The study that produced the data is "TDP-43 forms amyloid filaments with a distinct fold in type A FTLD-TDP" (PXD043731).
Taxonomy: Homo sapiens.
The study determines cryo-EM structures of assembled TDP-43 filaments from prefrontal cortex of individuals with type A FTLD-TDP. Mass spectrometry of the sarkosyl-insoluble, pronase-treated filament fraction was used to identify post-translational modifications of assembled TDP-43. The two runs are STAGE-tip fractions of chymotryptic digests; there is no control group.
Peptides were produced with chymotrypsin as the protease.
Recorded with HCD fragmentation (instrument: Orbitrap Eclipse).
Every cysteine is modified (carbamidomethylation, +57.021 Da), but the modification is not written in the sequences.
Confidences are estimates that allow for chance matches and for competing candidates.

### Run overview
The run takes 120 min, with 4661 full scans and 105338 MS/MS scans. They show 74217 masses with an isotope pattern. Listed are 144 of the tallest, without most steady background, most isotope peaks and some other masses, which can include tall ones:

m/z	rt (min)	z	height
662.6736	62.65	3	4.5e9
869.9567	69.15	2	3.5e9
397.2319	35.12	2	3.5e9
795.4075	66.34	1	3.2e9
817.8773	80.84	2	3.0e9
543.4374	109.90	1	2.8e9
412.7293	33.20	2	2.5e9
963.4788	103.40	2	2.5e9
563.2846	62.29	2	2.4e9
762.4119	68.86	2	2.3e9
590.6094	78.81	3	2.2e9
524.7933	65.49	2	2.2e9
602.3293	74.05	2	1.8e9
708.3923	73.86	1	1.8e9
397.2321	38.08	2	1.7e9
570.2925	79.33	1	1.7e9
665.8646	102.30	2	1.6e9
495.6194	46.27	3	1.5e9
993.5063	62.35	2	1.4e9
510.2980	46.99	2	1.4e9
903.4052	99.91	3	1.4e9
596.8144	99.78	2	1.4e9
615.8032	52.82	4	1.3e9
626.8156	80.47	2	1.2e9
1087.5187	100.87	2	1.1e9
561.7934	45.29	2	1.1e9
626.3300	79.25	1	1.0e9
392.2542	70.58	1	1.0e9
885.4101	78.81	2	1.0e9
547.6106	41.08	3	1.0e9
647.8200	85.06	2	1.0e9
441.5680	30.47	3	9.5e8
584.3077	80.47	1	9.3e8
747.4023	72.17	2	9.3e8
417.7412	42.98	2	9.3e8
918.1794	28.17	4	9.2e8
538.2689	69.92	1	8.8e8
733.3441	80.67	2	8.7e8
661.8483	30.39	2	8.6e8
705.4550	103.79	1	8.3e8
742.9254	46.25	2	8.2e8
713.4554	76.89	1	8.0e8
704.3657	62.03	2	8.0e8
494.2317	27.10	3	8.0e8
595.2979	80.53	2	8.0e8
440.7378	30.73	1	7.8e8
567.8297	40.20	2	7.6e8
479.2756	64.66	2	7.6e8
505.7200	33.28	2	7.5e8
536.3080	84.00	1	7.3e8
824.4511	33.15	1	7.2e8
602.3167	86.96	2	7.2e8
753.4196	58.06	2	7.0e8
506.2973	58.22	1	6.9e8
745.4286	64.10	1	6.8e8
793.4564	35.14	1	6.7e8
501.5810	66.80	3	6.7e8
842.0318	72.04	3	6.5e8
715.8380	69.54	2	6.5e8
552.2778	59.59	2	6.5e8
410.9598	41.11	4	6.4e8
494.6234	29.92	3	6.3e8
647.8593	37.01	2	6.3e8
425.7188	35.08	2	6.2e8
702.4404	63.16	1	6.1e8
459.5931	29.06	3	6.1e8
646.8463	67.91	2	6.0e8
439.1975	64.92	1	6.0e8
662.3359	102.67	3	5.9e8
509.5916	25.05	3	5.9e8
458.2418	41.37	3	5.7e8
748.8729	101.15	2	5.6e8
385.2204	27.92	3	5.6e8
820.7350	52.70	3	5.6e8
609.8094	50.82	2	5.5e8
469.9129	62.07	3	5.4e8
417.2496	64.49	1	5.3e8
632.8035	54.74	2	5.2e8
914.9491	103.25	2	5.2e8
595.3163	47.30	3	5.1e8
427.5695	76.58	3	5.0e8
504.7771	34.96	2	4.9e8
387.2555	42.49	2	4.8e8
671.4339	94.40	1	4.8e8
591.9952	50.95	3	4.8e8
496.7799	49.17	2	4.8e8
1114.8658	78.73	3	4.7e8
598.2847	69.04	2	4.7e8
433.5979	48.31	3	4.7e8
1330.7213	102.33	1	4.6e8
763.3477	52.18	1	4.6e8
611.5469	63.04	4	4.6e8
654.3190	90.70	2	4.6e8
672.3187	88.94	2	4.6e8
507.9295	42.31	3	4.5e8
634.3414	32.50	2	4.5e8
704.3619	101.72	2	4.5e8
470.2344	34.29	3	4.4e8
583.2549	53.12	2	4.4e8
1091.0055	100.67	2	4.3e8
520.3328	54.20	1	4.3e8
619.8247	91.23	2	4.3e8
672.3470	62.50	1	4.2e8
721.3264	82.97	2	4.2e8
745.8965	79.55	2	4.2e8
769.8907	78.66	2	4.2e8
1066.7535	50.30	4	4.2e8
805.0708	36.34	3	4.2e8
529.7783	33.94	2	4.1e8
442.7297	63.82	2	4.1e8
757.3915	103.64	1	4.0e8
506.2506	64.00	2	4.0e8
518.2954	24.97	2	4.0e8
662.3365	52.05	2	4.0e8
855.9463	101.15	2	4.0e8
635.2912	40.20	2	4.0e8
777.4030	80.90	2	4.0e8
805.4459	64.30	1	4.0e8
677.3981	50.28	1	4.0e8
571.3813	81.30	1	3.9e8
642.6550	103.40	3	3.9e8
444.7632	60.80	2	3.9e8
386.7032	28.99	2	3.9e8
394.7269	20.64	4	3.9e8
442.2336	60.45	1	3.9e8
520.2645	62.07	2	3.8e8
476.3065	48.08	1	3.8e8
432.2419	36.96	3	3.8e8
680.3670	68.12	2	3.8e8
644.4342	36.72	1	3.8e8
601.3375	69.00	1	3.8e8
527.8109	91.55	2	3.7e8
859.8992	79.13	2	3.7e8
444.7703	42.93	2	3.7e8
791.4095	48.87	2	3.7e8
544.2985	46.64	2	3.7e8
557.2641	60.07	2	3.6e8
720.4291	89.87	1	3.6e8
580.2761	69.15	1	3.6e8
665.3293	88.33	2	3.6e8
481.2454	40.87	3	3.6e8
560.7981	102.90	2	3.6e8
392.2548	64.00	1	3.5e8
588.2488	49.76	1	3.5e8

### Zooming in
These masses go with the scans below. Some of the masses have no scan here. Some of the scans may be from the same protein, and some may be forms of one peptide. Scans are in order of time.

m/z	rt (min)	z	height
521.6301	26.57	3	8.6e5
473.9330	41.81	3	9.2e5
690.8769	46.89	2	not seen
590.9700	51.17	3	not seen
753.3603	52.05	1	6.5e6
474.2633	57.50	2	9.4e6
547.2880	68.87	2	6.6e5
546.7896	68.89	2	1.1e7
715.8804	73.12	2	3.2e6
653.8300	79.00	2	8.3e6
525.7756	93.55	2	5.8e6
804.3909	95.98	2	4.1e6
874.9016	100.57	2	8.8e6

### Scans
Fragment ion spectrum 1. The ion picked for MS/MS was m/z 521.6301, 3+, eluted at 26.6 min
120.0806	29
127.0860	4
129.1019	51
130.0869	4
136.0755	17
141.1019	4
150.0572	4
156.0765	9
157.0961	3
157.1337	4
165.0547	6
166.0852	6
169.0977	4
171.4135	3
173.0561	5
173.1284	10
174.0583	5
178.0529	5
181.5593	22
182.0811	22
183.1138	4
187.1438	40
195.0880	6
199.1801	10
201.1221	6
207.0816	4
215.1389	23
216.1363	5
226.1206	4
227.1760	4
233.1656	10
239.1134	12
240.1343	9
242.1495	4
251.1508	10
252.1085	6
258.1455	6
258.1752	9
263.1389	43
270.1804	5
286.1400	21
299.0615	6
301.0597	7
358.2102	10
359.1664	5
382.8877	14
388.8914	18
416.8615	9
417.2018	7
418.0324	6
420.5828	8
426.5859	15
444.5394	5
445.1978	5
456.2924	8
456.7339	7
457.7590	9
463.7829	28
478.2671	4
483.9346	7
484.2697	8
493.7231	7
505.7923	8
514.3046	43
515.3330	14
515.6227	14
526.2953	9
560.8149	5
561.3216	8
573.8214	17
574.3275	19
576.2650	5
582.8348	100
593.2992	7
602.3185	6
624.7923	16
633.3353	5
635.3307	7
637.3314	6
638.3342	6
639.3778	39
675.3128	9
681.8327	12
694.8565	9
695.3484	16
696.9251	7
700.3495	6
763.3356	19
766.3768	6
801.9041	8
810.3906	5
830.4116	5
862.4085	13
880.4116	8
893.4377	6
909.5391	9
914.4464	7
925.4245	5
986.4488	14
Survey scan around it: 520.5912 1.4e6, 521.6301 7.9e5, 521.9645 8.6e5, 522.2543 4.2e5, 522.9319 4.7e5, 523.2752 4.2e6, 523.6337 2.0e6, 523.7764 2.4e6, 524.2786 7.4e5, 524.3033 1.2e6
Peaks accounted for: 258.1752 -> y4++; 463.7829 -> y8++; 514.3046 -> y9++; 582.8348 -> y10++; 639.3778 -> y11++; 426.5859 -> y11+++; 173.0561 -> b2; 286.1400 -> b3; 637.3314 -> b6; 505.7923 -> y9-NH3++; 574.3275 -> y10-NH3++; 258.1455 -> a3; 515.6227 -> p-H2O+++
ID: GDIIHTPAKDRRAL
Estimated confidence: 0.90
Source protein: Succinate-semialdehyde dehydrogenase, mitochondrial (ALDH5A1, P51649)

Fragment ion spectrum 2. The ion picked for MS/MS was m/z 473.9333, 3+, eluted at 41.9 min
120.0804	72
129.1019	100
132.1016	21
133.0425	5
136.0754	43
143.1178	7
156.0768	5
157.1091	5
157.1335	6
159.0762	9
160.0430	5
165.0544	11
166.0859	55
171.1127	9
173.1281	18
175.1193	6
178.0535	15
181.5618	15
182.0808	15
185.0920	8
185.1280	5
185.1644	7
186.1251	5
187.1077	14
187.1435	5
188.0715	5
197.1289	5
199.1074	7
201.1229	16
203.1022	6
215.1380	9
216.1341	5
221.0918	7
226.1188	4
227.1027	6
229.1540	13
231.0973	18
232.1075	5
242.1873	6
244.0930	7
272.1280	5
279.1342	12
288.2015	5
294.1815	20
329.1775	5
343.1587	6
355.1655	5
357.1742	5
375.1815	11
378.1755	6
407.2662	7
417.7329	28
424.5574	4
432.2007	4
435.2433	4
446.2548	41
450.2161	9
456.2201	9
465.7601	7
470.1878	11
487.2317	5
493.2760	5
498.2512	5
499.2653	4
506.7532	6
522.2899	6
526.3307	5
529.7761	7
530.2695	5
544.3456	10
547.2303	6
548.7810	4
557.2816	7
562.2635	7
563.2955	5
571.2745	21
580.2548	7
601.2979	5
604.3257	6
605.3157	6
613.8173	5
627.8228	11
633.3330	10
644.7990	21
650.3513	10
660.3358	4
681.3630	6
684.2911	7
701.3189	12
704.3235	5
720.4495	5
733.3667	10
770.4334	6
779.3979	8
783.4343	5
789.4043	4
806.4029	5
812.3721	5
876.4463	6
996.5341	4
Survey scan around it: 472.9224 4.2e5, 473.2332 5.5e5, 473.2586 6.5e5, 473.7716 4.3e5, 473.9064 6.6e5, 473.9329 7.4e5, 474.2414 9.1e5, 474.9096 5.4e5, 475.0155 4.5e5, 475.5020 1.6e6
Peaks accounted for: 166.0859 -> y1; 294.1815 -> y2; 407.2662 -> y3; 522.2899 -> y4; 650.3513 -> y5; 779.3979 -> y6; 876.4463 -> y7; 129.1019 -> b2++; 544.3456 -> b5; 770.4334 -> b7; 633.3330 -> y5-NH3; 529.7761 -> y9-H2O++; 530.2695 -> y9-NH3++; 526.3307 -> b5-H2O; 357.1742 -> int QDI; 470.1878 -> int PEQD; 120.0804 -> immonium F
ID: KKSLSPEQDIKF
Estimated confidence: 0.99
Source protein: Acyl-coenzyme A thioesterase 9, mitochondrial (ACOT9, Q9Y305)

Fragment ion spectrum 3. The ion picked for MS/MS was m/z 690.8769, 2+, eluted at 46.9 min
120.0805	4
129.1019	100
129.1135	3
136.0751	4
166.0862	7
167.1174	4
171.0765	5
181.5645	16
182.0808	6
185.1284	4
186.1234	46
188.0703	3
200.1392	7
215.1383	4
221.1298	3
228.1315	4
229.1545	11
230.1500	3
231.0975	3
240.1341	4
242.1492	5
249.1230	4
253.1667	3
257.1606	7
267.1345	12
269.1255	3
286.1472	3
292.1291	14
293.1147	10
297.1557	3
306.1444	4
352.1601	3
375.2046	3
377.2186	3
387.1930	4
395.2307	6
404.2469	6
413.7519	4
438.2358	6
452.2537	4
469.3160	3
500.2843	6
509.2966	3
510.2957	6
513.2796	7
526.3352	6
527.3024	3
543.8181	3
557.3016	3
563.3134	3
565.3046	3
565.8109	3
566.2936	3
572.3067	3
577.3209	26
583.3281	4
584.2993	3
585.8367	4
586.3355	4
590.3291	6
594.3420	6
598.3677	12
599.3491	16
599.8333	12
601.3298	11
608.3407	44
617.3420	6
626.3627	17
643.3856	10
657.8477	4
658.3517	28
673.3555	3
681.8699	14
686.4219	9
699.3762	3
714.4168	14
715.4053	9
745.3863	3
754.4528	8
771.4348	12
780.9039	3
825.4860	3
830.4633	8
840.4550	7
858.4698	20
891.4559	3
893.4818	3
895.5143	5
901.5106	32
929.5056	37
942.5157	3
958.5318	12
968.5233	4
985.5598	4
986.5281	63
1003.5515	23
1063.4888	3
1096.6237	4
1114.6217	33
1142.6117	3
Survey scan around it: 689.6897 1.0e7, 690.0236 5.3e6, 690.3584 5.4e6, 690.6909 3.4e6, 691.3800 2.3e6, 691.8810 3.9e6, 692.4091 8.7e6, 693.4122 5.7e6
Peaks accounted for: 166.0862 -> y1; 267.1345 -> y2; 395.2307 -> y3; 452.2537 -> y4; 626.3627 -> y12++; 286.1472 -> b2; 387.1930 -> b3; 500.2843 -> b4; 601.3298 -> b5; 714.4168 -> b6; 771.4348 -> b7; 858.4698 -> b8; 929.5056 -> b9; 986.5281 -> b10; 1114.6217 -> b11; 608.3407 -> b12++; 249.1230 -> y2-H2O; 377.2186 -> y3-H2O; 297.1557 -> y6-NH3++; 269.1255 -> b2-NH3; 583.3281 -> b5-H2O; 584.2993 -> b5-NH3; 840.4550 -> b8-H2O; 968.5233 -> b10-H2O; 1096.6237 -> b11-H2O; 599.8333 -> b12-NH3++; 686.4219 -> a6; 901.5106 -> a9; 958.5318 -> a10; 681.8699 -> p-H2O++; 257.1606 -> int AGK; 120.0805 -> immonium F; 129.1135 -> immonium R
ID: ERTITIGSAGKTF
Estimated confidence: 0.95
Source protein: Kynurenine--oxoglutarate transaminase 3 (KYAT3, Q6YP21) (or a close relative)

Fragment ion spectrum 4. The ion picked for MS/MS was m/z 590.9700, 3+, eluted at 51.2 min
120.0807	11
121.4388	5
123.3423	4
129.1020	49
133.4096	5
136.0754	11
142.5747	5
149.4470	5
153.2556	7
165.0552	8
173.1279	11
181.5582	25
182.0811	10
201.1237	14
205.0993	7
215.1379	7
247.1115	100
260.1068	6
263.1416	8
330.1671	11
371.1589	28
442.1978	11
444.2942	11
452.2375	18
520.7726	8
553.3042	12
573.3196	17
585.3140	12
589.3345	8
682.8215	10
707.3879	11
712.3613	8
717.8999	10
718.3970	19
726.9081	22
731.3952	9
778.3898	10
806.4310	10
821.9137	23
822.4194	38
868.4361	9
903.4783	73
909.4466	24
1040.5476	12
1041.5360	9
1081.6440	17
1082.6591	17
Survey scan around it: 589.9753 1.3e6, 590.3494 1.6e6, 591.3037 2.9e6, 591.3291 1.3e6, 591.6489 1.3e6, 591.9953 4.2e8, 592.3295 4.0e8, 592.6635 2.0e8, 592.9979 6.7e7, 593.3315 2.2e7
Peaks accounted for: 806.4310 -> y6; 903.4783 -> y7; 452.2375 -> y7++; 1040.5476 -> y8; 520.7726 -> y8++; 778.3898 -> y12++; 821.9137 -> y13++; 731.3952 -> b6; 868.4361 -> b7; 330.1671 -> int SLE; 120.0807 -> immonium F; 822.4194 -> y13++ 13C
ID: KSLEICHPQERNIF
Estimated confidence: 0.90
Source protein: Acyl-coenzyme A thioesterase 9, mitochondrial (ACOT9, Q9Y305)

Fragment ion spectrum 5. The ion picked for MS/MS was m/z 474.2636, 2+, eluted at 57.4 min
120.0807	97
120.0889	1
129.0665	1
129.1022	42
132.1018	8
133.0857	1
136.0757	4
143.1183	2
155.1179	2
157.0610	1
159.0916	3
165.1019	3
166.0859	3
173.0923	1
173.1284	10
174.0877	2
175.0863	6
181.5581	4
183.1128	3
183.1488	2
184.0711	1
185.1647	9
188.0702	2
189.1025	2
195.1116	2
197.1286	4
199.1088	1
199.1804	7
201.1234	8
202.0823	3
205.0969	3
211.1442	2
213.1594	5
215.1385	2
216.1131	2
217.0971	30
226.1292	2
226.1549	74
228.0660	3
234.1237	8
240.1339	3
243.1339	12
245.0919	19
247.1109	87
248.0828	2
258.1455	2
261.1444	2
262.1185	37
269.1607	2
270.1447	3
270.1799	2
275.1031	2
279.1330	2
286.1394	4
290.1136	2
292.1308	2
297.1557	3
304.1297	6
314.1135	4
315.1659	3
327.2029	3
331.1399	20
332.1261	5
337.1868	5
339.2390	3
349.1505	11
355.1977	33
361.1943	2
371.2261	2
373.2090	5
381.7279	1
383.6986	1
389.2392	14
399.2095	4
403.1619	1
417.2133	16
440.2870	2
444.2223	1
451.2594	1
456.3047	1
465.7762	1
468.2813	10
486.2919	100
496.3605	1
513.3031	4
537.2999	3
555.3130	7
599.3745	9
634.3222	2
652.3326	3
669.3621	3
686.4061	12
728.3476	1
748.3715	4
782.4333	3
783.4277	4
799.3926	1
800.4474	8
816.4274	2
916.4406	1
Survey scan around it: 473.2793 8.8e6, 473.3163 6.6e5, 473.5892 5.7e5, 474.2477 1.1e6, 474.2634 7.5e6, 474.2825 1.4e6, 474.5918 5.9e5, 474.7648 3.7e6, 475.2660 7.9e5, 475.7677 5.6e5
Peaks accounted for: 132.1018 -> y1; 261.1444 -> y2; 389.2392 -> y3; 486.2919 -> y4; 599.3745 -> y5; 686.4061 -> y6; 800.4474 -> y7; 262.1185 -> b2; 349.1505 -> b3; 816.4274 -> b7; 243.1339 -> y2-H2O; 371.2261 -> y3-H2O; 468.2813 -> y4-H2O; 782.4333 -> y7-H2O; 783.4277 -> y7-NH3; 245.0919 -> b2-NH3; 331.1399 -> b3-H2O; 332.1261 -> b3-NH3; 444.2223 -> b4-H2O; 799.3926 -> b7-NH3; 234.1237 -> a2; 173.1284 -> int SL-CO; 174.0877 -> int NS-CO; 183.1128 -> int SL-H2O; 183.1488 -> int LP-CO; 184.0711 -> int NS-H2O; 201.1234 -> int SL; 202.0823 -> int NS; 211.1442 -> int LP; 226.1549 -> int PK; 240.1339 -> int KE-H2O; 258.1455 -> int KE; 297.1557 -> int NSL-H2O; 315.1659 -> int NSL; 337.1868 -> int PKE-H2O; 339.2390 -> int LPK; 355.1977 -> int PKE; 120.0807 -> immonium F
ID: FNSLPKEL
Estimated confidence: 0.99
Source protein: Kynurenine--oxoglutarate transaminase 3 (KYAT3, Q6YP21)

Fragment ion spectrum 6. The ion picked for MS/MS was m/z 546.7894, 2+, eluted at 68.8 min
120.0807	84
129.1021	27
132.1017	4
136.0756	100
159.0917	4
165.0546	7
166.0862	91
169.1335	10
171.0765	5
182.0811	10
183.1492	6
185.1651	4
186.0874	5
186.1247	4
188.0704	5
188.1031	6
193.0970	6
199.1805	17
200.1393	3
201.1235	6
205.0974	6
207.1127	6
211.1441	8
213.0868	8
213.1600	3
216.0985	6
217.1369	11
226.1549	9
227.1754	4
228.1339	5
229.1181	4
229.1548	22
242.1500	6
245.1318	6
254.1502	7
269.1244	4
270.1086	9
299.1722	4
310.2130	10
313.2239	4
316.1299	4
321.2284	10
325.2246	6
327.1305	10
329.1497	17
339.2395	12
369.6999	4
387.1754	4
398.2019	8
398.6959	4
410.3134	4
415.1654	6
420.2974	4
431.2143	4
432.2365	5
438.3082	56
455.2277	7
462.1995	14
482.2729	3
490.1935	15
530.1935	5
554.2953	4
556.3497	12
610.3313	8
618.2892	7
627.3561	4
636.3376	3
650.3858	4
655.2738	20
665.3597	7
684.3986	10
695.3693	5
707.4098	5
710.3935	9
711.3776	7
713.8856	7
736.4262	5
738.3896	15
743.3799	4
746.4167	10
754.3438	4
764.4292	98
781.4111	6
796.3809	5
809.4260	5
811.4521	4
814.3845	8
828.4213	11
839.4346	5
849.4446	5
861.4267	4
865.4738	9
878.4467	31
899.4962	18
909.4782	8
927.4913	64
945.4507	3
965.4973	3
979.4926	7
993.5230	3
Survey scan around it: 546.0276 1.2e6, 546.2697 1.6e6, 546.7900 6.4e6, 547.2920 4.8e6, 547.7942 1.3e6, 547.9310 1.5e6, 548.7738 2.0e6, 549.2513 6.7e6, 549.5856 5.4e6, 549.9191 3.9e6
Peaks accounted for: 166.0862 -> y1; 329.1497 -> y2; 655.2738 -> y6; 754.3438 -> y7; 226.1549 -> b2; 339.2395 -> b3; 438.3082 -> b4; 650.3858 -> b6; 707.4098 -> b7; 764.4292 -> b8; 927.4913 -> b9; 321.2284 -> b3-H2O; 420.2974 -> b4-H2O; 746.4167 -> b8-H2O; 909.4782 -> b9-H2O; 410.3134 -> a4; 899.4962 -> a9; 183.1492 -> int PI-CO; 185.1651 -> int IV-CO; 211.1441 -> int PI; 213.0868 -> int PD; 213.1600 -> int IV; 270.1086 -> int PDG; 310.2130 -> int PIV; 327.1305 -> int PDGG; 490.1935 -> int PDGGY; 120.0807 -> immonium F; 136.0756 -> immonium Y
ID: KPIVPDGGYF
Estimated confidence: 0.99
Source protein: Kynurenine--oxoglutarate transaminase 3 (KYAT3, Q6YP21)

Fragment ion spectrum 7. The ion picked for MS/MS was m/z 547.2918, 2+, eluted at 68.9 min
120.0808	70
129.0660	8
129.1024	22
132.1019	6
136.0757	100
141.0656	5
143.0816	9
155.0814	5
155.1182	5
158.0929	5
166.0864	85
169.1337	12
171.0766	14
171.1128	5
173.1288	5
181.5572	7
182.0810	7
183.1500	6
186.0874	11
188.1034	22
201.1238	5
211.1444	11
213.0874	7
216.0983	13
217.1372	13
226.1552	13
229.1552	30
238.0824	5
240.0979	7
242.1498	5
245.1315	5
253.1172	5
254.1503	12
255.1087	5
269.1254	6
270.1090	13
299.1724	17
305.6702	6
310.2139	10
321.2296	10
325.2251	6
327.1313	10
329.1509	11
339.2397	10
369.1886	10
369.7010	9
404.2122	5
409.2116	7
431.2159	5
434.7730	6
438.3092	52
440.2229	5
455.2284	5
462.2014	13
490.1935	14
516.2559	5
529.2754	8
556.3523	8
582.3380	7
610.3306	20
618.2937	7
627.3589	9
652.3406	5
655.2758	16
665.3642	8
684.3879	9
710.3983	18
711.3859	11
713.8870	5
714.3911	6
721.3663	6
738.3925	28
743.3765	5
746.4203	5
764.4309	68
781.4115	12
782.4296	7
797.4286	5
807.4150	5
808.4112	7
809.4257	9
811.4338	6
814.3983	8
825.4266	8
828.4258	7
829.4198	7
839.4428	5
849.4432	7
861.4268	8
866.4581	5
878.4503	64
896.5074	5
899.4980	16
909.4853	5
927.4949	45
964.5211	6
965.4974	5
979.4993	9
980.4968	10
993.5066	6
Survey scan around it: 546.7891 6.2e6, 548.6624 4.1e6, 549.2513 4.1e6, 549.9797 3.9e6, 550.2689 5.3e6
Peaks accounted for: 166.0864 -> y1; 329.1509 -> y2; 655.2758 -> y6; 226.1552 -> b2; 339.2397 -> b3; 438.3092 -> b4; 764.4309 -> b8; 927.4949 -> b9; 321.2296 -> b3-H2O; 746.4203 -> b8-H2O; 909.4853 -> b9-H2O; 899.4980 -> a9; 270.1090 -> int PDG; 310.2139 -> int PIV; 327.1313 -> int PDGG; 490.1935 -> int PDGGY; 120.0808 -> immonium F; 136.0757 -> immonium Y
ID: KPIVPDGGYF picked at isotope +1
Estimated confidence: 0.99
Source protein: Kynurenine--oxoglutarate transaminase 3 (KYAT3, Q6YP21)

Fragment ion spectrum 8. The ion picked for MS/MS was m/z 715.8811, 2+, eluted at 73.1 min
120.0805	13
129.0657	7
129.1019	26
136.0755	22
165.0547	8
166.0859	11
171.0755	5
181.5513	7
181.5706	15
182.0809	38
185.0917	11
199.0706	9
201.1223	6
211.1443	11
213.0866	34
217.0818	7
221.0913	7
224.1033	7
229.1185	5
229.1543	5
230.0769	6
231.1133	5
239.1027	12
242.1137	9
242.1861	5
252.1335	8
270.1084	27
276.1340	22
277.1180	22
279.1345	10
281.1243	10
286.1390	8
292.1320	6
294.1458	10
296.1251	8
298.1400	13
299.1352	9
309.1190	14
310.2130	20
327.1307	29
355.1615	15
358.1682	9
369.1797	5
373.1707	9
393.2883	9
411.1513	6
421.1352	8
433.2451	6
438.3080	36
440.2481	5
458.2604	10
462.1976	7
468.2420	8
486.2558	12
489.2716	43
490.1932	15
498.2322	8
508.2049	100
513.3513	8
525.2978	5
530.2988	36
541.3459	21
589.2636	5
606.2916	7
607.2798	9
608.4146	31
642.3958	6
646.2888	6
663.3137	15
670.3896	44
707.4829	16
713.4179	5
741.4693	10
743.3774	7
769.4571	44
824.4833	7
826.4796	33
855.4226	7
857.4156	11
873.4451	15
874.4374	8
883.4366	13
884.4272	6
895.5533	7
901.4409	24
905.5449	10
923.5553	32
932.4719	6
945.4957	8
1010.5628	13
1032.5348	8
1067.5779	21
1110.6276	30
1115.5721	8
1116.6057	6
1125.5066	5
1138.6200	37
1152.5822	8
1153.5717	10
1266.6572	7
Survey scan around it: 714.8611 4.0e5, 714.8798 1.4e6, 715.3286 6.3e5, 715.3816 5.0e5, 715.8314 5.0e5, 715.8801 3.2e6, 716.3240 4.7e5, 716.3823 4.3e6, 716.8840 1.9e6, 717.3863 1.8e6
Peaks accounted for: 182.0809 -> y1; 239.1027 -> y2; 296.1251 -> y3; 411.1513 -> y4; 508.2049 -> y5; 607.2798 -> y6; 945.4957 -> y9; 217.0818 -> b2; 373.1707 -> b4; 486.2558 -> b5; 824.4833 -> b8; 923.5553 -> b9; 221.0913 -> y2-H2O; 490.1932 -> y5-H2O; 589.2636 -> y6-H2O; 199.0706 -> b2-H2O; 298.1400 -> b3-H2O; 355.1615 -> b4-H2O; 468.2420 -> b5-H2O; 905.5449 -> b9-H2O; 458.2604 -> a5; 230.0769 -> int DGG; 270.1084 -> int PDG; 310.2130 -> int PIV; 327.1307 -> int PDGG; 369.1797 -> int VPDG; 438.3080 -> int KPIV; 136.0755 -> immonium Y
ID: ESVGLKPIVPDGGY
Estimated confidence: 0.99
Source protein: Kynurenine--oxoglutarate transaminase 3 (KYAT3, Q6YP21)

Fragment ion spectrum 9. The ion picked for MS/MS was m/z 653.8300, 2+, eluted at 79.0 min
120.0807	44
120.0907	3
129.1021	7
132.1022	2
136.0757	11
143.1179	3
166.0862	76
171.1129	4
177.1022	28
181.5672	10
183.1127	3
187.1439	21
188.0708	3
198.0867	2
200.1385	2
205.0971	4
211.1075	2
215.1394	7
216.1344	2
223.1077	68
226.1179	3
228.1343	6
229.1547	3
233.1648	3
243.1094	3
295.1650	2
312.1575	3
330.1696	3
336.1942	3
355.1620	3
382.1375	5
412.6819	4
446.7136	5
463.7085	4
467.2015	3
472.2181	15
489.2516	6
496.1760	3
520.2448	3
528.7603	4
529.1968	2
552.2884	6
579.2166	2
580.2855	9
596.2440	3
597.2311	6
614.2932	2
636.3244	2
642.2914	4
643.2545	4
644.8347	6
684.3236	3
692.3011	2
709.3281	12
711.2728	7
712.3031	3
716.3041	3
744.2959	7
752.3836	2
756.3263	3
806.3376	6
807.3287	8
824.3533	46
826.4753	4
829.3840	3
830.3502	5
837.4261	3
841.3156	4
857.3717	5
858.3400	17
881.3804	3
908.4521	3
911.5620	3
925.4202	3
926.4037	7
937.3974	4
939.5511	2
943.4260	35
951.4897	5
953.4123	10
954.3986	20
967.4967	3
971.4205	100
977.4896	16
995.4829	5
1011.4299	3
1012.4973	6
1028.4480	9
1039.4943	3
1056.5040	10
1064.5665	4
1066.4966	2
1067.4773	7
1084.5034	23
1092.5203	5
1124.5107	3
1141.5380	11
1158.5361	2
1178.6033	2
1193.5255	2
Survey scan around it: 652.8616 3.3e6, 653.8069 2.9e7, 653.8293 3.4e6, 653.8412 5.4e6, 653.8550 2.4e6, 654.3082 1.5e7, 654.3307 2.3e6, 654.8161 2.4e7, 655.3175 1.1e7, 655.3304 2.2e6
Peaks accounted for: 166.0862 -> y1; 752.3836 -> y6; 977.4896 -> y8; 489.2516 -> y8++; 1092.5203 -> y9; 215.1394 -> b2; 330.1696 -> b3; 684.3236 -> b6; 312.1575 -> b3-H2O; 187.1439 -> a2; 644.8347 -> p-H2O++; 355.1620 -> int PQE; 120.0807 -> immonium F
ID: TLDPQELESKF
Estimated confidence: 0.90
Source protein: Kynurenine--oxoglutarate transaminase 3 (KYAT3, Q6YP21)

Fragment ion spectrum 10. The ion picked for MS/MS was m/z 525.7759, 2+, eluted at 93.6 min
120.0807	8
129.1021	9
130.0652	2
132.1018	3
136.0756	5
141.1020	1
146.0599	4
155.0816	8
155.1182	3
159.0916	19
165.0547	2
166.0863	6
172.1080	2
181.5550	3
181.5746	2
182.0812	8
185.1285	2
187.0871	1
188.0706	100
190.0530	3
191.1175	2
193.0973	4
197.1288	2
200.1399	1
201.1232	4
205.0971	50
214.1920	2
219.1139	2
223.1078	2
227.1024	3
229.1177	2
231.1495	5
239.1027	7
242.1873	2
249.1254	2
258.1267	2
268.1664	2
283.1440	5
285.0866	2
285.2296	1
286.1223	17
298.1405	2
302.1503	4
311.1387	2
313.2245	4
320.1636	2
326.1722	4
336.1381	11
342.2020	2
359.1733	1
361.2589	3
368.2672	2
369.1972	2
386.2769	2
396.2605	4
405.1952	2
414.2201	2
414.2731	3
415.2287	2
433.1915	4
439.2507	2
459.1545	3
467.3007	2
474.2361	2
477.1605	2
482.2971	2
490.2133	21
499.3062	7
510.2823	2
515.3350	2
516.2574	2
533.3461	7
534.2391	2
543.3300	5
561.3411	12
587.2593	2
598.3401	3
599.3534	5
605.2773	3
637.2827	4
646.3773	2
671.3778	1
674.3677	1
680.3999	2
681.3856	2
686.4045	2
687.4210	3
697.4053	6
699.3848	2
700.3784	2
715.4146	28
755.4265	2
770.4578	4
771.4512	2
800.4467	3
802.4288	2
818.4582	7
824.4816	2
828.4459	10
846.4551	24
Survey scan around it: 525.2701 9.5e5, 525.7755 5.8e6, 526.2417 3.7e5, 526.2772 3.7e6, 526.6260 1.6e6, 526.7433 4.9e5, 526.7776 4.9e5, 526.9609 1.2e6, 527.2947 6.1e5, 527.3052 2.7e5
Peaks accounted for: 205.0971 -> y1; 336.1381 -> y2; 490.2133 -> y4; 637.2827 -> y5; 242.1873 -> b2; 313.2245 -> b3; 414.2731 -> b4; 561.3411 -> b5; 715.4146 -> b7; 846.4551 -> b8; 187.0871 -> y1-H2O; 396.2605 -> b4-H2O; 543.3300 -> b5-H2O; 697.4053 -> b7-H2O; 828.4459 -> b8-H2O; 214.1920 -> a2; 285.2296 -> a3; 386.2769 -> a4; 533.3461 -> a5; 687.4210 -> a7; 818.4582 -> a8; 286.1223 -> int PGM; 302.1503 -> int FPG; 320.1636 -> int ATF; 433.1915 -> int FPGM; 120.0807 -> immonium F; 159.0916 -> immonium W
ID: KIATFPGMW
Estimated confidence: 0.99
Source protein: Kynurenine--oxoglutarate transaminase 3 (KYAT3, Q6YP21)

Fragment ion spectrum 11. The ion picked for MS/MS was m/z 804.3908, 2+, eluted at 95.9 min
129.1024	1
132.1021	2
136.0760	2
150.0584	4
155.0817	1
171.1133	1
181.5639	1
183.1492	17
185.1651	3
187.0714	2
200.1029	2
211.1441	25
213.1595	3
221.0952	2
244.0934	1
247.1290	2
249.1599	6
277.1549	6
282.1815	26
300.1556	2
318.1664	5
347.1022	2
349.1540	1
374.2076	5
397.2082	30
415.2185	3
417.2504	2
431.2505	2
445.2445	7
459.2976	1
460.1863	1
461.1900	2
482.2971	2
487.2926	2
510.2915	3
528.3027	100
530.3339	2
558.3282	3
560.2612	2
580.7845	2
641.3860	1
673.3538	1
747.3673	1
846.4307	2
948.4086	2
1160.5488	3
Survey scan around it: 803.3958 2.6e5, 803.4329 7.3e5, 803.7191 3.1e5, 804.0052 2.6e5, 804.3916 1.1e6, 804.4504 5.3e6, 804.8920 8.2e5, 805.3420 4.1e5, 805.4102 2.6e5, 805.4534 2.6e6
Peaks accounted for: 150.0584 -> y1; 221.0952 -> y2; 349.1540 -> y4; 213.1595 -> b2; 747.3673 -> b7; 846.4307 -> b8; 1160.5488 -> b11; 185.1651 -> a2
ID: IVFDSANVDQAVAGAM
Estimated confidence: 0.90
Source protein: Succinate-semialdehyde dehydrogenase, mitochondrial (ALDH5A1, P51649)

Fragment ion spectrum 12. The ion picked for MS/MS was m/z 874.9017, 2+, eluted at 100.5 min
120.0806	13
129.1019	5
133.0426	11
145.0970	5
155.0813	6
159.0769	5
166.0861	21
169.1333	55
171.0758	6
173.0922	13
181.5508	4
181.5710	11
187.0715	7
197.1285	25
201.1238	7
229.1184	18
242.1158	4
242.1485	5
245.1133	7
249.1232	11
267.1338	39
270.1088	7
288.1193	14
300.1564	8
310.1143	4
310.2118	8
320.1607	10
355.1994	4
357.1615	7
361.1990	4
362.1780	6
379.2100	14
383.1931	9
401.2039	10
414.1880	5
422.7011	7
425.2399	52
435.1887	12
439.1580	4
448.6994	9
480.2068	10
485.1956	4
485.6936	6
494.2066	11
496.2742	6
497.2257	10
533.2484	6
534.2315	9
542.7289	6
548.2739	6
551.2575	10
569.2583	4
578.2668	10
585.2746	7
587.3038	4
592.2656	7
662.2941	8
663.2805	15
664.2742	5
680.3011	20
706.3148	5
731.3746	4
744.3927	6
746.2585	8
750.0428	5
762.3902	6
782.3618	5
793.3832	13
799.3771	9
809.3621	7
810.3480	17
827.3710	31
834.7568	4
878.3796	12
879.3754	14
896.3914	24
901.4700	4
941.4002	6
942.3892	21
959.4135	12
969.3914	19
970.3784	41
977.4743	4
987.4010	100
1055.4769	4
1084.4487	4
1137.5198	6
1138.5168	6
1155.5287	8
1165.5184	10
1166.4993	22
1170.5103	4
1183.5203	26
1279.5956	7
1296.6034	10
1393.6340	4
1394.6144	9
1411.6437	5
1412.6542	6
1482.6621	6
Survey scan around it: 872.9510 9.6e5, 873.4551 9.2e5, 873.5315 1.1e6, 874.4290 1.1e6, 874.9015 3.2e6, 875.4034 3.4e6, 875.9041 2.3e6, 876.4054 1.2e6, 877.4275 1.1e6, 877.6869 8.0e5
Peaks accounted for: 166.0861 -> y1; 267.1338 -> y2; 762.3902 -> y7; 242.1485 -> b2; 379.2100 -> b3; 551.2575 -> b5; 680.3011 -> b6; 827.3710 -> b7; 414.1880 -> b7++; 987.4010 -> b8; 494.2066 -> b8++; 1084.4487 -> b9; 542.7289 -> b9++; 1183.5203 -> b10; 592.2656 -> b10++; 1296.6034 -> b11; 1411.6437 -> b12; 706.3148 -> b12++; 1482.6621 -> b13; 249.1232 -> y2-H2O; 320.1607 -> y3-H2O; 435.1887 -> y4-H2O; 548.2739 -> y5-H2O; 744.3927 -> y7-H2O; 361.1990 -> b3-H2O; 362.1780 -> b3-NH3; 533.2484 -> b5-H2O; 534.2315 -> b5-NH3; 662.2941 -> b6-H2O; 663.2805 -> b6-NH3; 809.3621 -> b7-H2O; 810.3480 -> b7-NH3; 969.3914 -> b8-H2O; 970.3784 -> b8-NH3; 485.1956 -> b8-H2O++; 485.6936 -> b8-NH3++; 1165.5184 -> b10-H2O; 1166.4993 -> b10-NH3; 1279.5956 -> b11-NH3; 1393.6340 -> b12-H2O; 1394.6144 -> b12-NH3; 799.3771 -> a7; 1155.5287 -> a10; 145.0970 -> int AT-CO; 155.0813 -> int AT-H2O; 159.0769 -> int DA-CO; 169.1333 -> int PV-CO; 173.0922 -> int AT; 187.0715 -> int DA; 197.1285 -> int PV; 201.1238 -> int LD-CO; 229.1184 -> int LD; 270.1088 -> int DAT-H2O; 288.1193 -> int DAT; 300.1564 -> int LDA; 310.1143 -> int HGD; 310.2118 -> int PVL; 357.1615 -> int CPV; 401.2039 -> int LDAT; 425.2399 -> int PVLD; 439.1580 -> int HGDE; 496.2742 -> int PVLDA; 120.0806 -> immonium F; 133.0426 -> immonium C(cam); 1412.6542 -> b12 13C
ID: QLHGDEFCPVLDATF
Estimated confidence: 0.99
Source protein: Acyl-coenzyme A thioesterase 9, mitochondrial (ACOT9, Q9Y305)

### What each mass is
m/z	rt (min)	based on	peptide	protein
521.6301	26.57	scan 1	GDIIHTPAKDRRAL	ALDH5A1
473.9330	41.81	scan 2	KKSLSPEQDIKF	ACOT9
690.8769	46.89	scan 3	ERTITIGSAGKTF	KYAT3 (or a close relative)
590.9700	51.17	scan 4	KSLEICHPQERNIF	ACOT9
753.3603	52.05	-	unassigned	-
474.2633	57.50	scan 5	FNSLPKEL	KYAT3
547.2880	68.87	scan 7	KPIVPDGGYF picked at isotope +1	KYAT3
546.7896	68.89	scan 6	KPIVPDGGYF	KYAT3
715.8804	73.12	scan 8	ESVGLKPIVPDGGY	KYAT3
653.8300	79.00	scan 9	TLDPQELESKF	KYAT3
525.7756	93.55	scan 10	KIATFPGMW	KYAT3
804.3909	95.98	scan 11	IVFDSANVDQAVAGAM	ALDH5A1
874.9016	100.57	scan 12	QLHGDEFCPVLDATF	ACOT9

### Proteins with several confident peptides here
- Scans 1 and 11: 2 peptides of Succinate-semialdehyde dehydrogenase, mitochondrial (ALDH5A1, P51649). These scans cover residues 176-189 and 314-329 of its 535 residues.
- Scans 2, 4 and 12: 3 peptides of Acyl-coenzyme A thioesterase 9, mitochondrial (ACOT9, Q9Y305). These scans cover residues 156-167, 187-201 and 294-307 of its 439 residues.
- Scans 3, 5, 6, 7, 8, 9 and 10: 6 peptides of Kynurenine--oxoglutarate transaminase 3 (KYAT3, Q6YP21). These scans cover residues 194-204, 261-282, 339-346 and 358-372 of its 454 residues. 1 of the peptides could also come from a close relative.